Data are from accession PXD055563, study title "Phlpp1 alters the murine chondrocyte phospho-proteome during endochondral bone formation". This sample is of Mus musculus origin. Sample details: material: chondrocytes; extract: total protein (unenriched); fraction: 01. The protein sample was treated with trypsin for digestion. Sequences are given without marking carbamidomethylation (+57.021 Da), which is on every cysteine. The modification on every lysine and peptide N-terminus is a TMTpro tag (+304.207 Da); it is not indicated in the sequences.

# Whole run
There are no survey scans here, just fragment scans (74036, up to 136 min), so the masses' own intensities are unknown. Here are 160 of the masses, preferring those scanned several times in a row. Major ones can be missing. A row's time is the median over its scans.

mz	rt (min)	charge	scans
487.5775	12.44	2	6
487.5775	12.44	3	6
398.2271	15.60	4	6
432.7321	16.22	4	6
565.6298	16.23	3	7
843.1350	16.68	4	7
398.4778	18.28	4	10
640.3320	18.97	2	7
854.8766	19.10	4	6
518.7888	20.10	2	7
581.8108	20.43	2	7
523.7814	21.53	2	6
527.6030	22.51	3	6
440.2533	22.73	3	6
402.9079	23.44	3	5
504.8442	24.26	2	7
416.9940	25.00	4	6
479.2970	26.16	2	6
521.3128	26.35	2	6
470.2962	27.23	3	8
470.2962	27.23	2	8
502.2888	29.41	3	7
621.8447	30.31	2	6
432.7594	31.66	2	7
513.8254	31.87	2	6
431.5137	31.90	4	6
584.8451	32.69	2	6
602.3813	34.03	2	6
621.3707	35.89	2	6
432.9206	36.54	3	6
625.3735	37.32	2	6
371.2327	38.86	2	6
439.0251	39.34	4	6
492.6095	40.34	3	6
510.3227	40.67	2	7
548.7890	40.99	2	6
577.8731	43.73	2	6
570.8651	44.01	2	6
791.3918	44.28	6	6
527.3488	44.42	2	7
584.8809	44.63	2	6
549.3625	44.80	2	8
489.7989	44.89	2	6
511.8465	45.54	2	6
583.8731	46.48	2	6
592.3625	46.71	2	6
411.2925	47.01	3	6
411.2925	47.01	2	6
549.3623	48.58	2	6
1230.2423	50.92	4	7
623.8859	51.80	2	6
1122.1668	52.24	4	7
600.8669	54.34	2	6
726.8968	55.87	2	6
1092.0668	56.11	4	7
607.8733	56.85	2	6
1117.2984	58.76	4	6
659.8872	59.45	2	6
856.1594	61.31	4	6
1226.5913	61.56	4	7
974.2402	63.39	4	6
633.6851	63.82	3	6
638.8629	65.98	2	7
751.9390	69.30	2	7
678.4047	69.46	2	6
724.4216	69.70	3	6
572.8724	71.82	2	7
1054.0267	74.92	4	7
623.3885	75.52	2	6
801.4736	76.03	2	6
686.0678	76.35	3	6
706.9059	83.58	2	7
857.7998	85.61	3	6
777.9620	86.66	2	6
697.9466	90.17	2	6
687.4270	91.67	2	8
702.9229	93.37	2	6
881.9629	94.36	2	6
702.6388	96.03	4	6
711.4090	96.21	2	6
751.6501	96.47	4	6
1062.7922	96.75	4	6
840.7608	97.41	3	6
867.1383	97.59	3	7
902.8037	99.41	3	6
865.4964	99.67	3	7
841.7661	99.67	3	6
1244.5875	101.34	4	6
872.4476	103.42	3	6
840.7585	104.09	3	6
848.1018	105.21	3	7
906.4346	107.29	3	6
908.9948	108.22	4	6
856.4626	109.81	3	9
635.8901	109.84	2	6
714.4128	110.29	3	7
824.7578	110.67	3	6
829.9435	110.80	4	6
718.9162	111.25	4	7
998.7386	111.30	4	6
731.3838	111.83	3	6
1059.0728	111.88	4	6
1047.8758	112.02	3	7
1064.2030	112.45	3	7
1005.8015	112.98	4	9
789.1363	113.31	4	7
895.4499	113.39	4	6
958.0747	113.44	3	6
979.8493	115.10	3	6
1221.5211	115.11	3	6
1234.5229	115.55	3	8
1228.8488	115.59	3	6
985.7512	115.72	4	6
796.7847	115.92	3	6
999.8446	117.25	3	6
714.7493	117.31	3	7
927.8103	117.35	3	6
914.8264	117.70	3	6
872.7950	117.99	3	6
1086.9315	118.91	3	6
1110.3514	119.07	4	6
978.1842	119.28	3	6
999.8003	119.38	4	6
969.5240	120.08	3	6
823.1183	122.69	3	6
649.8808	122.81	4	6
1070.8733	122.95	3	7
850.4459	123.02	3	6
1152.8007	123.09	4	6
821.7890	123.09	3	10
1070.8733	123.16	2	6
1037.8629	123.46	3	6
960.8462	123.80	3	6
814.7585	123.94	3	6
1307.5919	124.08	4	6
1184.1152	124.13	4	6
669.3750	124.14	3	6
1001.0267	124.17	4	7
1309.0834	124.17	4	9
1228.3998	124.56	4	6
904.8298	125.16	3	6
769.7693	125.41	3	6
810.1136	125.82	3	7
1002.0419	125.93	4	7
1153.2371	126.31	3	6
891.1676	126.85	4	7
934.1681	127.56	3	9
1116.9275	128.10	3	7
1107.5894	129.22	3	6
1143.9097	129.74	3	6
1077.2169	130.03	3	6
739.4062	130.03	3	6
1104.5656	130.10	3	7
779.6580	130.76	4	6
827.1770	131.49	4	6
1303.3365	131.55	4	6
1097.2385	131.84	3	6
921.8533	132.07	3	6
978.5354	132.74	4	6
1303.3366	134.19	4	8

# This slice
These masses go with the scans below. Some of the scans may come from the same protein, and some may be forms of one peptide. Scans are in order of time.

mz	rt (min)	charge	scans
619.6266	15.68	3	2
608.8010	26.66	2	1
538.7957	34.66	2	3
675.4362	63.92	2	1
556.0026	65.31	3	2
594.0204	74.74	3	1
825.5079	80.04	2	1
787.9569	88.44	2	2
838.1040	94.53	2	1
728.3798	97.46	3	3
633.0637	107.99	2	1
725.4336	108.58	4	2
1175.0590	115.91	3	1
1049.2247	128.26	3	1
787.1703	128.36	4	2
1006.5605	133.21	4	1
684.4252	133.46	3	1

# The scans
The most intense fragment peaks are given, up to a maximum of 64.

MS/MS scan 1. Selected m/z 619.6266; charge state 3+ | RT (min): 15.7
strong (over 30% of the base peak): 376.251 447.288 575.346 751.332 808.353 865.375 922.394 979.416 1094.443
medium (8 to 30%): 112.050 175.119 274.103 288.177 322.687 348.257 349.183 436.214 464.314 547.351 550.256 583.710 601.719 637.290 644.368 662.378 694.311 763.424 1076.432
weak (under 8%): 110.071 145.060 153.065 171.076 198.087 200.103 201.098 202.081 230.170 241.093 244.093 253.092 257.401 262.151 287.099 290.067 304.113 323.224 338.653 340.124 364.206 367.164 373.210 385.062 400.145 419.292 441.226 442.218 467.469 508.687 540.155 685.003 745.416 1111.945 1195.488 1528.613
Possible sequences:
- AAQSTDGGGGGGSNSSSR: near certain
Source protein: Oxysterol-binding protein-related protein 10 (Osbpl10, S4R1M9)
Peak identities: 145.060 internal GS | 175.119 y1 | 200.103 internal AQ | 202.081 internal SN | 262.151 y2 | 274.103 internal TDG | 287.099 internal DGGG | 304.113 internal STD | 338.653 y7-H2O(2+) | 348.257 a1 | 349.183 y3 | 367.164 y8-H2O(2+) | 376.251 b1 | 419.292 a2 | 436.214 y4 | 447.288 b2 | 547.351 a3 | 550.256 y5 | 575.346 b3 | 637.290 y6 | 644.368 b4-H2O | 662.378 b4 | 694.311 y7 | 745.416 b5-H2O | 751.332 y8 | 763.424 b5 | 808.353 y9 | 865.375 y10 | 922.394 y11 | 979.416 y12 | 1076.432 y13-H2O | 1094.443 y13 | 1195.488 y14

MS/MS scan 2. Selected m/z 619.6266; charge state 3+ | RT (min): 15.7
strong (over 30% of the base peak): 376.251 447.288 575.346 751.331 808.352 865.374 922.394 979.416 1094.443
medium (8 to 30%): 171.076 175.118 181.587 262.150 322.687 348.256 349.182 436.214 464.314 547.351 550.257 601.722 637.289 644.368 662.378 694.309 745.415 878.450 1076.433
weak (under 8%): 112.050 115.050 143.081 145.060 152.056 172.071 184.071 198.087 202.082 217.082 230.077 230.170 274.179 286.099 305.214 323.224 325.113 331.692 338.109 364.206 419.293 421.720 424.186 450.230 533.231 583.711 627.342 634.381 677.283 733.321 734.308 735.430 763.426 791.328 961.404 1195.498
The same precursor as scan 1 and at about the same time. Recurring here: that scan's y7, y8, y9, y10, y11, y12, y13 and y14.
Possible sequences:
- AAQSTDGGGGGGSNSSSR: near certain
Source protein: Oxysterol-binding protein-related protein 10 (Osbpl10, S4R1M9)
Peak identities: 115.050 internal GG | 145.060 internal GS | 172.071 internal GGG | 175.118 y1 | 184.071 internal SN-H2O | 202.082 internal SN | 217.082 internal TD | 230.077 internal DGG | 262.150 y2 | 305.214 intact tag | 348.256 a1 | 349.182 y3 | 376.251 b1 | 419.293 a2 | 424.186 y10-H2O(2+) | 436.214 y4 | 447.288 b2 | 533.231 y5-NH3 | 547.351 a3 | 550.257 y5 | 575.346 b3 | 634.381 a4 | 637.289 y6 | 644.368 b4-H2O | 662.378 b4 | 677.283 y7-NH3 | 694.309 y7 | 733.321 y8-H2O | 734.308 y8-NH3 | 735.430 a5 | 745.415 b5-H2O | 751.331 y8 | 763.426 b5 | 791.328 y9-NH3 | 808.352 y9 | 865.374 y10 | 878.450 b6 | 922.394 y11 | 961.404 y12-H2O | 979.416 y12 | 1076.433 y13-H2O | 1094.443 y13 | 1195.498 y14

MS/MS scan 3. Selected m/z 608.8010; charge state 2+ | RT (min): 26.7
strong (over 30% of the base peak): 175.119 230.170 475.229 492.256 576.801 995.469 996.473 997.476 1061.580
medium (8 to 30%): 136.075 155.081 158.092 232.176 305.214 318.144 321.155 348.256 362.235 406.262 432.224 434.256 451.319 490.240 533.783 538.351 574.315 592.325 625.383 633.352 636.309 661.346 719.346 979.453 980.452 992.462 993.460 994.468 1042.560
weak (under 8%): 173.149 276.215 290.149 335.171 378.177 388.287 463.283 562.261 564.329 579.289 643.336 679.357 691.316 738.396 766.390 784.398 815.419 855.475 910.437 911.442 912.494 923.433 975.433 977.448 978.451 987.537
Possible sequences:
- EM[+15.9949]GSPGYR: near certain
Source protein: Large ribosomal subunit protein uL30-like 1 (Rpl7l1, Q9D8M4)
Peak identities: 136.075 immonium Y | 158.092 y1-NH3 | 175.119 y1 | 290.149 y5(2+) | 305.214 intact tag | 318.144 internal PGY | 321.155 y2-NH3 | 378.177 y3-NH3 | 406.262 a1 | 434.256 b1 | 475.229 y4-NH3 | 492.256 y4 | 562.261 y5-NH3 | 574.315 b3-CH4SO | 576.801 precursor-CH4SO(2+) | 579.289 y5 | 636.309 y6 | 661.346 b4-CH4SO | 719.346 y7-CH4SO | 815.419 b6-CH4SO

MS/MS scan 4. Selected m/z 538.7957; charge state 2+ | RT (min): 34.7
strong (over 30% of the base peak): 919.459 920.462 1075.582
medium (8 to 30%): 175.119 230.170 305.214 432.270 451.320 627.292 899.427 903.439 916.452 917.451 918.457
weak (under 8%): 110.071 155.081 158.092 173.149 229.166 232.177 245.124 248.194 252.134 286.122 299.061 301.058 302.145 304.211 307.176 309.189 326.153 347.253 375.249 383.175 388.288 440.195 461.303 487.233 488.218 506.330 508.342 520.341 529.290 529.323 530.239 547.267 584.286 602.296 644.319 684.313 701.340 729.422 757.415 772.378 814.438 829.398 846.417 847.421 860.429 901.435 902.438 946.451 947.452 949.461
Possible sequences:
- AGPPMGSR: very likely
Source protein: Eukaryotic translation initiation factor 4H (Eif4h, Q9WUK2)
Peak identities: 158.092 y1-NH3 | 175.119 y1 | 245.124 y2-NH3 | 302.145 y3-NH3 | 305.214 intact tag | 530.239 y5-NH3 | 547.267 y5 | 627.292 y6-NH3 | 644.319 y6 | 684.313 y7-NH3 | 701.340 y7

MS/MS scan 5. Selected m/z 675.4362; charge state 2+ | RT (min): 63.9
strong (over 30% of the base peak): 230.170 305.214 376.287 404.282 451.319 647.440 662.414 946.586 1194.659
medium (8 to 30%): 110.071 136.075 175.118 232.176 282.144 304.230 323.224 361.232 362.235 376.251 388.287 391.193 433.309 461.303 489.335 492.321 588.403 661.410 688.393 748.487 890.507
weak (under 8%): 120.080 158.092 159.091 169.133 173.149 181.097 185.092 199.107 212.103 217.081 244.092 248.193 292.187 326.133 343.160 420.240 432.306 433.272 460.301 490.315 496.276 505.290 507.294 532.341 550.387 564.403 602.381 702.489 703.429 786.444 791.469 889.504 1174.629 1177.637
Possible sequences:
- VPTTPVK: very likely
Source protein: TBC1 domain family member 22A (Tbc1d22a, Q8R5A6)
Peak identities: 305.214 intact tag | 376.287 a1 | 404.282 b1 | 433.309 y1-H2O | 451.319 y1 | 496.276 internal PTTPV | 550.387 y2 | 602.381 b3 | 647.440 y3 | 703.429 b4 | 748.487 y4 | 946.586 y6

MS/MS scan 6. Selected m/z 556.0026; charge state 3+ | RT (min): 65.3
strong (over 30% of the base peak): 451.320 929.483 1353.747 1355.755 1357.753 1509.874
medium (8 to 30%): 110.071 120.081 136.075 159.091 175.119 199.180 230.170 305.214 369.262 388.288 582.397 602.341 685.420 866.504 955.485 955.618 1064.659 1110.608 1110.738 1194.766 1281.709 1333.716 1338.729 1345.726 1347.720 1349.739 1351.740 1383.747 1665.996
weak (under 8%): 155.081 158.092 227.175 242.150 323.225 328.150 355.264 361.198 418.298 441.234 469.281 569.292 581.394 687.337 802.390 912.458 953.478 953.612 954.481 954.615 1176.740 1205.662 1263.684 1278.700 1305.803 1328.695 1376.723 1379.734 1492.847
Possible sequences:
- KPTEIQWR: near certain
Source protein: Large ribosomal subunit protein uL24m (Mrpl24, Q9CQ06)
Peak identities: 158.092 y1-NH3 | 159.091 immonium W | 175.119 y1 | 305.214 intact tag | 361.198 y2 | 369.262 b1(2+) | 602.341 y4 | 912.458 y7-NH3 | 929.483 y7 | 1064.659 b4 | 1305.803 b6 | 1665.996 precursor

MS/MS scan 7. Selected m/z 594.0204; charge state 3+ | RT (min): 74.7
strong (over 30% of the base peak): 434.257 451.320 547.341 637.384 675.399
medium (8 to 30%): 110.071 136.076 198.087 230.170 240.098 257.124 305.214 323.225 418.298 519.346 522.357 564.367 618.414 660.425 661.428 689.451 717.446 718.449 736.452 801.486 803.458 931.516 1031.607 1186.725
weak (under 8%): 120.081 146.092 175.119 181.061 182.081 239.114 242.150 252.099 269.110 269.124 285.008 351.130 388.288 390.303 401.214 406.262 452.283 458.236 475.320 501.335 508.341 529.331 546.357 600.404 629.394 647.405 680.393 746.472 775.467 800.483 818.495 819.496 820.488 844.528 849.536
Possible sequences:
- ELQQQLVDAK: near certain
Source protein: Gamma-taxilin (Txlng, Q8BHN1)
Peak identities: 242.150 internal LQ | 257.124 internal QQ | 305.214 intact tag | 406.262 a1 | 434.257 b1 | 451.320 y1 | 519.346 a2 | 522.357 y2 | 529.331 b2-H2O | 547.341 b2 | 637.384 y3 | 647.405 a3 | 675.399 b3 | 718.449 y4-H2O | 736.452 y4 | 775.467 a4 | 803.458 b4 | 849.536 y5 | 931.516 b5

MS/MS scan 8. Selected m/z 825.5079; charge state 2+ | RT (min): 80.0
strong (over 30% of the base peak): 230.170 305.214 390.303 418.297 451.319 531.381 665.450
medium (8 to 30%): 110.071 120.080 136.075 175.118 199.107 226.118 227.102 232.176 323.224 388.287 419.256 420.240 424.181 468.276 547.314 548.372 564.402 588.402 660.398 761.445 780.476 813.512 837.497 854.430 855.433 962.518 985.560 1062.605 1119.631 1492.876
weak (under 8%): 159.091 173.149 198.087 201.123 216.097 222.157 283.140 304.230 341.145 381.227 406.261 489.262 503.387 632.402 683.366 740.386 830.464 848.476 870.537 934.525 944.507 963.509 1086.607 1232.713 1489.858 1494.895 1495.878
Possible sequences:
- ILGPQGN[+0.9840]TIK: near certain
Source protein: KH domain-containing, RNA-binding, signal transduction-associated protein 1 (Khdrbs1, Q60749)
Peak identities: 226.118 internal PQ | 283.140 internal GPQ | 305.214 intact tag | 390.303 a1 | 418.297 b1 | 419.256 y5(2+) | 451.319 y1 | 503.387 a2 | 531.381 b2 | 564.402 y2 | 588.402 b3 | 665.450 y3 | 780.476 y4 | 813.512 b5 | 837.497 y5 | 870.537 b6 | 985.560 b7 | 1062.605 y7 | 1086.607 b8 | 1119.631 y8 | 1232.713 y9

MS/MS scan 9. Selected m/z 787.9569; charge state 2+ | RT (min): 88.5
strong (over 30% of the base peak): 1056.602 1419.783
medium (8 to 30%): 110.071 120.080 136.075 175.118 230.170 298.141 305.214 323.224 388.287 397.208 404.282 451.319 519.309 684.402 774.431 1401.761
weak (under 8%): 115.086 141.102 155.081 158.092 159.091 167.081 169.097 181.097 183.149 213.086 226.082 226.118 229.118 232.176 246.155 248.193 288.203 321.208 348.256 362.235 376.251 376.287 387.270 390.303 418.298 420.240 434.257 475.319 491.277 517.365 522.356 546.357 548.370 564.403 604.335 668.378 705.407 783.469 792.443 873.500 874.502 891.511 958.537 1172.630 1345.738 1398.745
Possible sequences:
- VDVSSVPAEVLR: near certain
Source protein: TBC1 domain family member 22A (Tbc1d22a, Q8R5A6)
Peak identities: 158.092 y1-NH3 | 175.118 y1 | 288.203 y2 | 298.141 internal PAE | 305.214 intact tag | 376.287 a1 | 387.270 y3 | 397.208 internal VPAE | 404.282 b1 | 519.309 b2 | 684.402 y6 | 705.407 b4 | 774.431 b5-H2O | 783.469 y7 | 792.443 b5 | 873.500 b6-H2O | 891.511 b6 | 1056.602 y10

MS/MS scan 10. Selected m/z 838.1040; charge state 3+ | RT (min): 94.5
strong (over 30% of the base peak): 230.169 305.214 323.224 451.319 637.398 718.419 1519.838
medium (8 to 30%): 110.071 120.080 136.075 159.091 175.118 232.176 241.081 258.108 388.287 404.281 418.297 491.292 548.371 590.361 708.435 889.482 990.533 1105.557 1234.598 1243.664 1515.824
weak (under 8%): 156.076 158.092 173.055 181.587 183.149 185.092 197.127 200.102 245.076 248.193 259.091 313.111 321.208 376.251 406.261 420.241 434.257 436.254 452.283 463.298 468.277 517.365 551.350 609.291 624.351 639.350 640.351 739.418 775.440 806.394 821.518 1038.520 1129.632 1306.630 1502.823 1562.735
Possible sequences:
- WVQGNTDEAQEELAWK: near certain
Source protein: A-kinase anchor protein 10, mitochondrial (Akap10, O88845)
Peak identities: 159.091 immonium W | 305.214 intact tag | 451.319 y1 | 463.298 a1 | 491.292 b1 | 590.361 b2 | 637.398 y2 | 708.435 y3 | 718.419 b3 | 775.440 b4 | 821.518 y4 | 889.482 b5 | 990.533 b6 | 1105.557 b7 | 1234.598 b8 | 1562.735 b11

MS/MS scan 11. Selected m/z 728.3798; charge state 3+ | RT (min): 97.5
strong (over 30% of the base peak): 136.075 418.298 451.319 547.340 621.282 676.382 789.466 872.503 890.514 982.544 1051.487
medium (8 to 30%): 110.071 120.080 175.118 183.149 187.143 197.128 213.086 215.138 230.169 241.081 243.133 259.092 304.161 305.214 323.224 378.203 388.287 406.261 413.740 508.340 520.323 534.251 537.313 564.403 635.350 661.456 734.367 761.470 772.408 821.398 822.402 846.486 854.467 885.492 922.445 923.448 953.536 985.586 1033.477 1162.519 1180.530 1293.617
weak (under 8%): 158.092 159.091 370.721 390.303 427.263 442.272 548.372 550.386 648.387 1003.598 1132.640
Possible sequences:
- LEELTLEETSISTEER: near certain
Source protein: N-alpha-acetyltransferase 25, NatB auxiliary subunit (Naa25, Q8BWZ3)
Peak identities: 158.092 y1-NH3 | 175.118 y1 | 187.143 internal LT-CO | 197.128 internal LT-H2O | 215.138 internal LT | 241.081 internal EE-H2O | 243.133 internal EL | 259.092 internal EE | 304.161 y2 | 305.214 intact tag | 390.303 a1 | 418.298 b1 | 534.251 y4 | 547.340 b2 | 621.282 y5 | 648.387 a3 | 676.382 b3 | 734.367 y6 | 761.470 a4 | 789.466 b4 | 821.398 y7 | 872.503 b5-H2O | 890.514 b5 | 922.445 y8 | 985.586 b6-H2O | 1003.598 b6 | 1033.477 y9-H2O | 1051.487 y9 | 1132.640 b7 | 1162.519 y10-H2O | 1180.530 y10 | 1293.617 y11

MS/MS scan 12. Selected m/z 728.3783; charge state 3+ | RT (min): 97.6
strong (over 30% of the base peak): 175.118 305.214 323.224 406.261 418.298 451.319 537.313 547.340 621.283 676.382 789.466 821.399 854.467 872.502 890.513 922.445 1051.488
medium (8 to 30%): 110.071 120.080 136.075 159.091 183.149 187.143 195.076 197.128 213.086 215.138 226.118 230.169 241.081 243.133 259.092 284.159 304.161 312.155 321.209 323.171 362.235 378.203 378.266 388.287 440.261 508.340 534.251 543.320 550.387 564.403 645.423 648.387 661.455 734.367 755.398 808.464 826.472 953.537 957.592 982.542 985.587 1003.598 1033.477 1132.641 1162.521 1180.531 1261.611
The same precursor as scan 11 and at about the same time. Shared peaks include that scan's y2, y4, y5, y6, y7, y8, y9 and y10.
Possible sequences:
- LEELTLEETSISTEER: near certain
Source protein: N-alpha-acetyltransferase 25, NatB auxiliary subunit (Naa25, Q8BWZ3)
Peak identities: 175.118 y1 | 187.143 internal LT-CO | 197.128 internal LT-H2O | 215.138 internal LT | 241.081 internal EE-H2O | 243.133 internal EL | 259.092 internal EE | 304.161 y2 | 305.214 intact tag | 418.298 b1 | 534.251 y4 | 547.340 b2 | 621.283 y5 | 648.387 a3 | 676.382 b3 | 734.367 y6 | 789.466 b4 | 821.399 y7 | 872.502 b5-H2O | 890.513 b5 | 922.445 y8 | 985.587 b6-H2O | 1003.598 b6 | 1033.477 y9-H2O | 1051.488 y9 | 1132.641 b7 | 1162.521 y10-H2O | 1180.531 y10
Likely interfering peptide: HTPDVVLDTLEPLK, charge 3, m/z 729.10; its peaks: 451.319 y1 | 543.320 b2 | 564.403 y2 | 661.455 y3 | 755.398 b4 | 854.467 b5 | 953.537 b6

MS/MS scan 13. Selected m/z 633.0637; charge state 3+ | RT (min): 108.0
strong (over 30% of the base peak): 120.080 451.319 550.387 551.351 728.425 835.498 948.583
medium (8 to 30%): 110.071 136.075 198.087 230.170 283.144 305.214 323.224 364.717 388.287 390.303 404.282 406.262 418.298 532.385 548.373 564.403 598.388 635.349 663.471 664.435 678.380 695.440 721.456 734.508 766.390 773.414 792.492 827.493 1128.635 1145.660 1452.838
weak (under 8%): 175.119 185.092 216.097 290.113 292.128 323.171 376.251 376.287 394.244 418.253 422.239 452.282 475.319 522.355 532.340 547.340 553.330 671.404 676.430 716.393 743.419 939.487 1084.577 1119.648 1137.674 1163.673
Possible sequences:
- VFIGNLNTAIVK: near certain
Source protein: RNA-binding Raly-like protein (Ralyl, Q8BTF8)
Peak identities: 120.080 immonium F | 198.087 internal NT-H2O | 216.097 internal NT | 305.214 intact tag | 376.287 a1 | 404.282 b1 | 451.319 y1 | 550.387 y2 | 551.351 b2 | 663.471 y3 | 664.435 b3 | 721.456 b4 | 734.508 y4 | 835.498 b5 | 948.583 b6 | 1145.660 b8-H2O | 1163.673 b8

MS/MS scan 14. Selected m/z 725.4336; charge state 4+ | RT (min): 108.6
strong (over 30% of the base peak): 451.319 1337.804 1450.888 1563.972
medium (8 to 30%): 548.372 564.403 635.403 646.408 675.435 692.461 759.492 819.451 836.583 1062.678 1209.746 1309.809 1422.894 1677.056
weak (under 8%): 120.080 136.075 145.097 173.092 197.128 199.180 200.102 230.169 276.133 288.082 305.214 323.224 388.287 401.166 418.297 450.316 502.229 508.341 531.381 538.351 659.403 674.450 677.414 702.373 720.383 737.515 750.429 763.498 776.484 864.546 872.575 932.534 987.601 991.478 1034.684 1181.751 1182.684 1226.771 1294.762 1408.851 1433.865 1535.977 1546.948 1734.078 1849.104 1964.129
Possible sequences:
- KVPEFQLLIGDDATAQLK: near certain
Source protein: Mannose-6-phosphate isomerase (Mpi, Q924M7)
Peak identities: 120.080 immonium F | 145.097 internal AT-CO | 173.092 internal AT | 197.128 internal VP | 200.102 internal AQ | 276.133 internal FQ | 288.082 internal GDD | 305.214 intact tag | 401.166 internal IGDD | 451.319 y1 | 502.229 internal PEFQ | 564.403 y2 | 674.450 y3-H2O | 675.435 y3-NH3 | 692.461 y3 | 737.515 b1 | 763.498 y4 | 836.583 b2 | 864.546 y5 | 1034.684 a4 | 1062.678 b4 | 1181.751 a5 | 1209.746 b5 | 1309.809 a6 | 1337.804 b6 | 1422.894 a7 | 1433.865 b7-NH3 | 1450.888 b7 | 1535.977 a8 | 1546.948 b8-NH3 | 1563.972 b8 | 1677.056 b9 | 1734.078 b10 | 1849.104 b11 | 1964.129 b12

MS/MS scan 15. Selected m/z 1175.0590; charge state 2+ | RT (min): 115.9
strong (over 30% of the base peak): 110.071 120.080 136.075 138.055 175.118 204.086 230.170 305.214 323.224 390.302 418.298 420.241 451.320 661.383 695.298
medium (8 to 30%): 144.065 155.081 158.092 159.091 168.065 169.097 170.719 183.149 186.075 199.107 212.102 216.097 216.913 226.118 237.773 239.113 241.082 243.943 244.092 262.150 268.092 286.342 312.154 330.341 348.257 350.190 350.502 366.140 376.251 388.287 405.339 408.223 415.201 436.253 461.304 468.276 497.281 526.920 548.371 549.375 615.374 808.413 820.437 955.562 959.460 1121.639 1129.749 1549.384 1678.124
Possible sequences: unidentified

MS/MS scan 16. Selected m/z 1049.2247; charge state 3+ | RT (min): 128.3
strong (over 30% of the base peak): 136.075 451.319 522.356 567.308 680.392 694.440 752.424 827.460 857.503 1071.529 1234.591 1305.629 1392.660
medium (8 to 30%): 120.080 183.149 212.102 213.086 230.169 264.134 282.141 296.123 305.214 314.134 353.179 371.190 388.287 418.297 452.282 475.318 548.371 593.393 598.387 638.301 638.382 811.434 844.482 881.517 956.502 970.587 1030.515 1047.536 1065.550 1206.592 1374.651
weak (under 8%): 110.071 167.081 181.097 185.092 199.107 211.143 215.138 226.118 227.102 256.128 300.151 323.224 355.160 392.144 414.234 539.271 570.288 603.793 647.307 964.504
Possible sequences:
- FDIFEDYASPTTAAQTLLYTAAK: near certain
Source protein: Importin-8 (Ipo8, Q7TMY7)
Peak identities: 120.080 immonium F | 136.075 immonium Y | 167.081 internal SP-H2O | 181.097 internal PT-H2O | 185.092 internal SP | 199.107 internal PT | 215.138 internal TL | 256.128 internal ASP | 305.214 intact tag | 371.190 internal PTTA | 392.144 internal FED | 414.234 internal AQTL | 451.319 y1 | 452.282 b1 | 522.356 y2 | 567.308 b2 | 570.288 internal PTTAAQ | 593.393 y3 | 680.392 b3 | 694.440 y4 | 827.460 b4 | 857.503 y5 | 956.502 b5 | 970.587 y6 | 1071.529 b6 | 1206.592 a7 | 1234.591 b7 | 1305.629 b8 | 1374.651 b9-H2O | 1392.660 b9

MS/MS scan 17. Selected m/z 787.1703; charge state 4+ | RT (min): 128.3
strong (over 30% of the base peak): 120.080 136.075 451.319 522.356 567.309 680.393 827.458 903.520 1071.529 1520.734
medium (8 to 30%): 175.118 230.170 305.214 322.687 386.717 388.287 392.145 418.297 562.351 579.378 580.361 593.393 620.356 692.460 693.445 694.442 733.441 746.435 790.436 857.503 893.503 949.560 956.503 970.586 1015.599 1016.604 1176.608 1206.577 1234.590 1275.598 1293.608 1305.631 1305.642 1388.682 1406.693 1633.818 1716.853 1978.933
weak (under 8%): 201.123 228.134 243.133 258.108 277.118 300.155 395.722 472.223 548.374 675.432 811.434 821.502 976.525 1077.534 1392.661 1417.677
Same neutral mass as scan 16, in a different charge state and at about the same time. The peaks in common include that scan's b8, b9, y1, y2, y3, y4, y5 and y6.
Possible sequences:
- FDIFEDYASPTTAAQTLLYTAAK: near certain
Source protein: Importin-8 (Ipo8, Q7TMY7)
Peak identities: 120.080 immonium F | 136.075 immonium Y | 277.118 internal FE | 300.155 internal PTT | 305.214 intact tag | 392.145 internal FED | 451.319 y1 | 522.356 y2 | 567.309 b2 | 593.393 y3 | 680.393 b3 | 694.442 y4 | 827.458 b4 | 857.503 y5 | 956.503 b5 | 970.586 y6 | 1071.529 b6 | 1234.590 b7 | 1305.631 b8 | 1392.661 b9

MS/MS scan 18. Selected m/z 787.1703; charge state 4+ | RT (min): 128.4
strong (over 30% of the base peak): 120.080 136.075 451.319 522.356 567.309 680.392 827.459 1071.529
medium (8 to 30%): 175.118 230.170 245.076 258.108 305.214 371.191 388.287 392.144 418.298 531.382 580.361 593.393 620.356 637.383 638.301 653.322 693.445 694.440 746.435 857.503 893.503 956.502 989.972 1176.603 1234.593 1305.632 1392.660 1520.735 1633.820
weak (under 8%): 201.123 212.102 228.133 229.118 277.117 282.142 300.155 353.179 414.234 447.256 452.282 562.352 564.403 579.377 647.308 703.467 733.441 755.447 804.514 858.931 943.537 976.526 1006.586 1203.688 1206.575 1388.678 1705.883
Same precursor as scan 17 and at about the same time. The peaks in common include scan 17's b7, b8, b9, y1, y2, y3, y4 and y5.
Possible sequences:
- FDIFEDYASPTTAAQTLLYTAAK: near certain
Source protein: Importin-8 (Ipo8, Q7TMY7)
Peak identities: 120.080 immonium F | 136.075 immonium Y | 201.123 internal DI-CO | 229.118 internal DI | 245.076 internal ED | 277.117 internal FE | 282.142 internal PTT-H2O | 300.155 internal PTT | 305.214 intact tag | 371.191 internal PTTA | 392.144 internal FED | 414.234 internal AQTL | 451.319 y1 | 452.282 b1 | 522.356 y2 | 567.309 b2 | 593.393 y3 | 680.392 b3 | 694.440 y4 | 827.459 b4 | 857.503 y5 | 956.502 b5 | 1071.529 b6 | 1234.593 b7 | 1305.632 b8 | 1392.660 b9

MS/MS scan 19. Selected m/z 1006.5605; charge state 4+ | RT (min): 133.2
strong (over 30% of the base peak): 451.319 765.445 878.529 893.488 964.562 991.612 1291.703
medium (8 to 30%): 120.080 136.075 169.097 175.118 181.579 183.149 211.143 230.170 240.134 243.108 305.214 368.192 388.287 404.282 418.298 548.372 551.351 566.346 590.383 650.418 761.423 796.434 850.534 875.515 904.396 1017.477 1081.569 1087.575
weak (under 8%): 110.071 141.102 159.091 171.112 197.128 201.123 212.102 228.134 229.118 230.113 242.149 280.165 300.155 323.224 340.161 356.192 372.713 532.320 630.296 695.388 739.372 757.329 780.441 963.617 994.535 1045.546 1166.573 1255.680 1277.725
Possible sequences:
- VFVDLLPAAQCTQFINQLLGVVPLSTPTEDK selected as M+1: very likely
Source protein: N-alpha-acetyltransferase 25, NatB auxiliary subunit (Naa25, Q8BWZ3)
Peak identities: 120.080 immonium F | 141.102 internal PA-CO | 169.097 internal PA | 171.112 internal LG | 183.149 internal LP-CO | 197.128 internal VP | 201.123 internal LS | 211.143 internal LP | 212.102 internal TQ-H2O | 228.134 internal IN | 229.118 internal DL | 230.113 internal TQ | 240.134 internal PAA | 242.149 internal QL | 243.108 internal NQ | 300.155 internal TPT | 305.214 intact tag | 356.192 internal INQ | 368.192 internal PAAQ | 404.282 b1 | 451.319 y1 | 551.351 b2 | 566.346 y2 | 650.418 b3 | 695.388 y3 | 765.445 b4 | 796.434 y4 | 850.534 a5 | 878.529 b5 | 893.488 y5 | 963.617 a6 | 991.612 b6 | 994.535 y6 | 1081.569 y7 | 1291.703 y9

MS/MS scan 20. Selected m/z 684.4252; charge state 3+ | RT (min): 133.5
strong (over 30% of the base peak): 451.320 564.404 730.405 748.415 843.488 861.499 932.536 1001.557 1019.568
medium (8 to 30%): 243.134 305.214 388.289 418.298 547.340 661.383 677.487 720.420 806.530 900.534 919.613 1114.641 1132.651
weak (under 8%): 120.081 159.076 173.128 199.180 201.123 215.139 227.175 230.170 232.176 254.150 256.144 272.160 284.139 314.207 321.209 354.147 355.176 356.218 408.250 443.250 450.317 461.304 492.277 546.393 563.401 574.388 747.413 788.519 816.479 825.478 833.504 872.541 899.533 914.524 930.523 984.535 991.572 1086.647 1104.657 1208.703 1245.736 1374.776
Possible sequences:
- IENSLASLLELLK: near certain
Source protein: N-alpha-acetyltransferase 25, NatB auxiliary subunit (Naa25, Q8BWZ3)
Peak identities: 159.076 internal AS | 173.128 internal SL-CO | 199.180 internal LL-CO | 201.123 internal SL | 215.139 internal LE-CO | 227.175 internal LL | 243.134 internal LE | 254.150 internal SLA-H2O | 272.160 internal SLA | 305.214 intact tag | 314.207 internal SLL | 356.218 internal LLE | 418.298 b1 | 443.250 internal SLLE | 451.320 y1 | 546.393 y2-H2O | 547.340 b2 | 564.404 y2 | 661.383 b3 | 677.487 y3 | 720.420 a4 | 730.405 b4-H2O | 748.415 b4 | 788.519 y4-H2O | 806.530 y4 | 833.504 a5 | 843.488 b5-H2O | 861.499 b5 | 914.524 b6-H2O | 919.613 y5 | 932.536 b6 | 991.572 a7 | 1001.557 b7-H2O | 1019.568 b7 | 1104.657 a8 | 1114.641 b8-H2O | 1132.651 b8 | 1245.736 b9 | 1374.776 b10

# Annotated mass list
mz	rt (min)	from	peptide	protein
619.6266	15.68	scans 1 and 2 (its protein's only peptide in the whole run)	AAQSTDGGGGGGSNSSSR	Osbpl10 (rests on one peptide)
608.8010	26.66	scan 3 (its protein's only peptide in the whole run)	EM[+15.9949]GSPGYR	Rpl7l1 (rests on one peptide)
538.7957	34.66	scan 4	AGPPMGSR	Eif4h
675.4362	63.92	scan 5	VPTTPVK	Tbc1d22a
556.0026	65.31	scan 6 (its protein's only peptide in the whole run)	KPTEIQWR	Mrpl24 (rests on one peptide)
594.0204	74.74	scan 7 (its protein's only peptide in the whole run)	ELQQQLVDAK	Txlng (rests on one peptide)
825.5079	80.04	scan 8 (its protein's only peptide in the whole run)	ILGPQGN[+0.9840]TIK	Khdrbs1 (rests on one peptide)
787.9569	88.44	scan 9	VDVSSVPAEVLR	Tbc1d22a
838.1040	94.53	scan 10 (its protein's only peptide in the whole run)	WVQGNTDEAQEELAWK	Akap10 (rests on one peptide)
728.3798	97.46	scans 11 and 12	LEELTLEETSISTEER	Naa25
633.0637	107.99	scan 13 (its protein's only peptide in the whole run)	VFIGNLNTAIVK	Ralyl (rests on one peptide)
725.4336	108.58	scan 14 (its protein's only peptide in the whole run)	KVPEFQLLIGDDATAQLK	Mpi (rests on one peptide)
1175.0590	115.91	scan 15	not assigned	-
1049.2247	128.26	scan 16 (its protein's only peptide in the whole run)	FDIFEDYASPTTAAQTLLYTAAK	Ipo8 (rests on one peptide)
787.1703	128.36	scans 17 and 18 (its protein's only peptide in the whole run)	FDIFEDYASPTTAAQTLLYTAAK	Ipo8 (rests on one peptide)
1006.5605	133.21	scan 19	VFVDLLPAAQCTQFINQLLGVVPLSTPTEDK selected as M+1	Naa25
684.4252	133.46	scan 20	IENSLASLLELLK	Naa25

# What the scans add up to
- Scans 5 and 9: 2 peptides of TBC1 domain family member 22A (Tbc1d22a, Q8R5A6). These scans cover residues 48-54 and 345-356 of its 516 residues.
- Scans 11, 12, 19 and 20: 3 peptides of N-alpha-acetyltransferase 25, NatB auxiliary subunit (Naa25, Q8BWZ3). These scans cover residues 371-401, 801-813 and 920-935 of its 972 residues.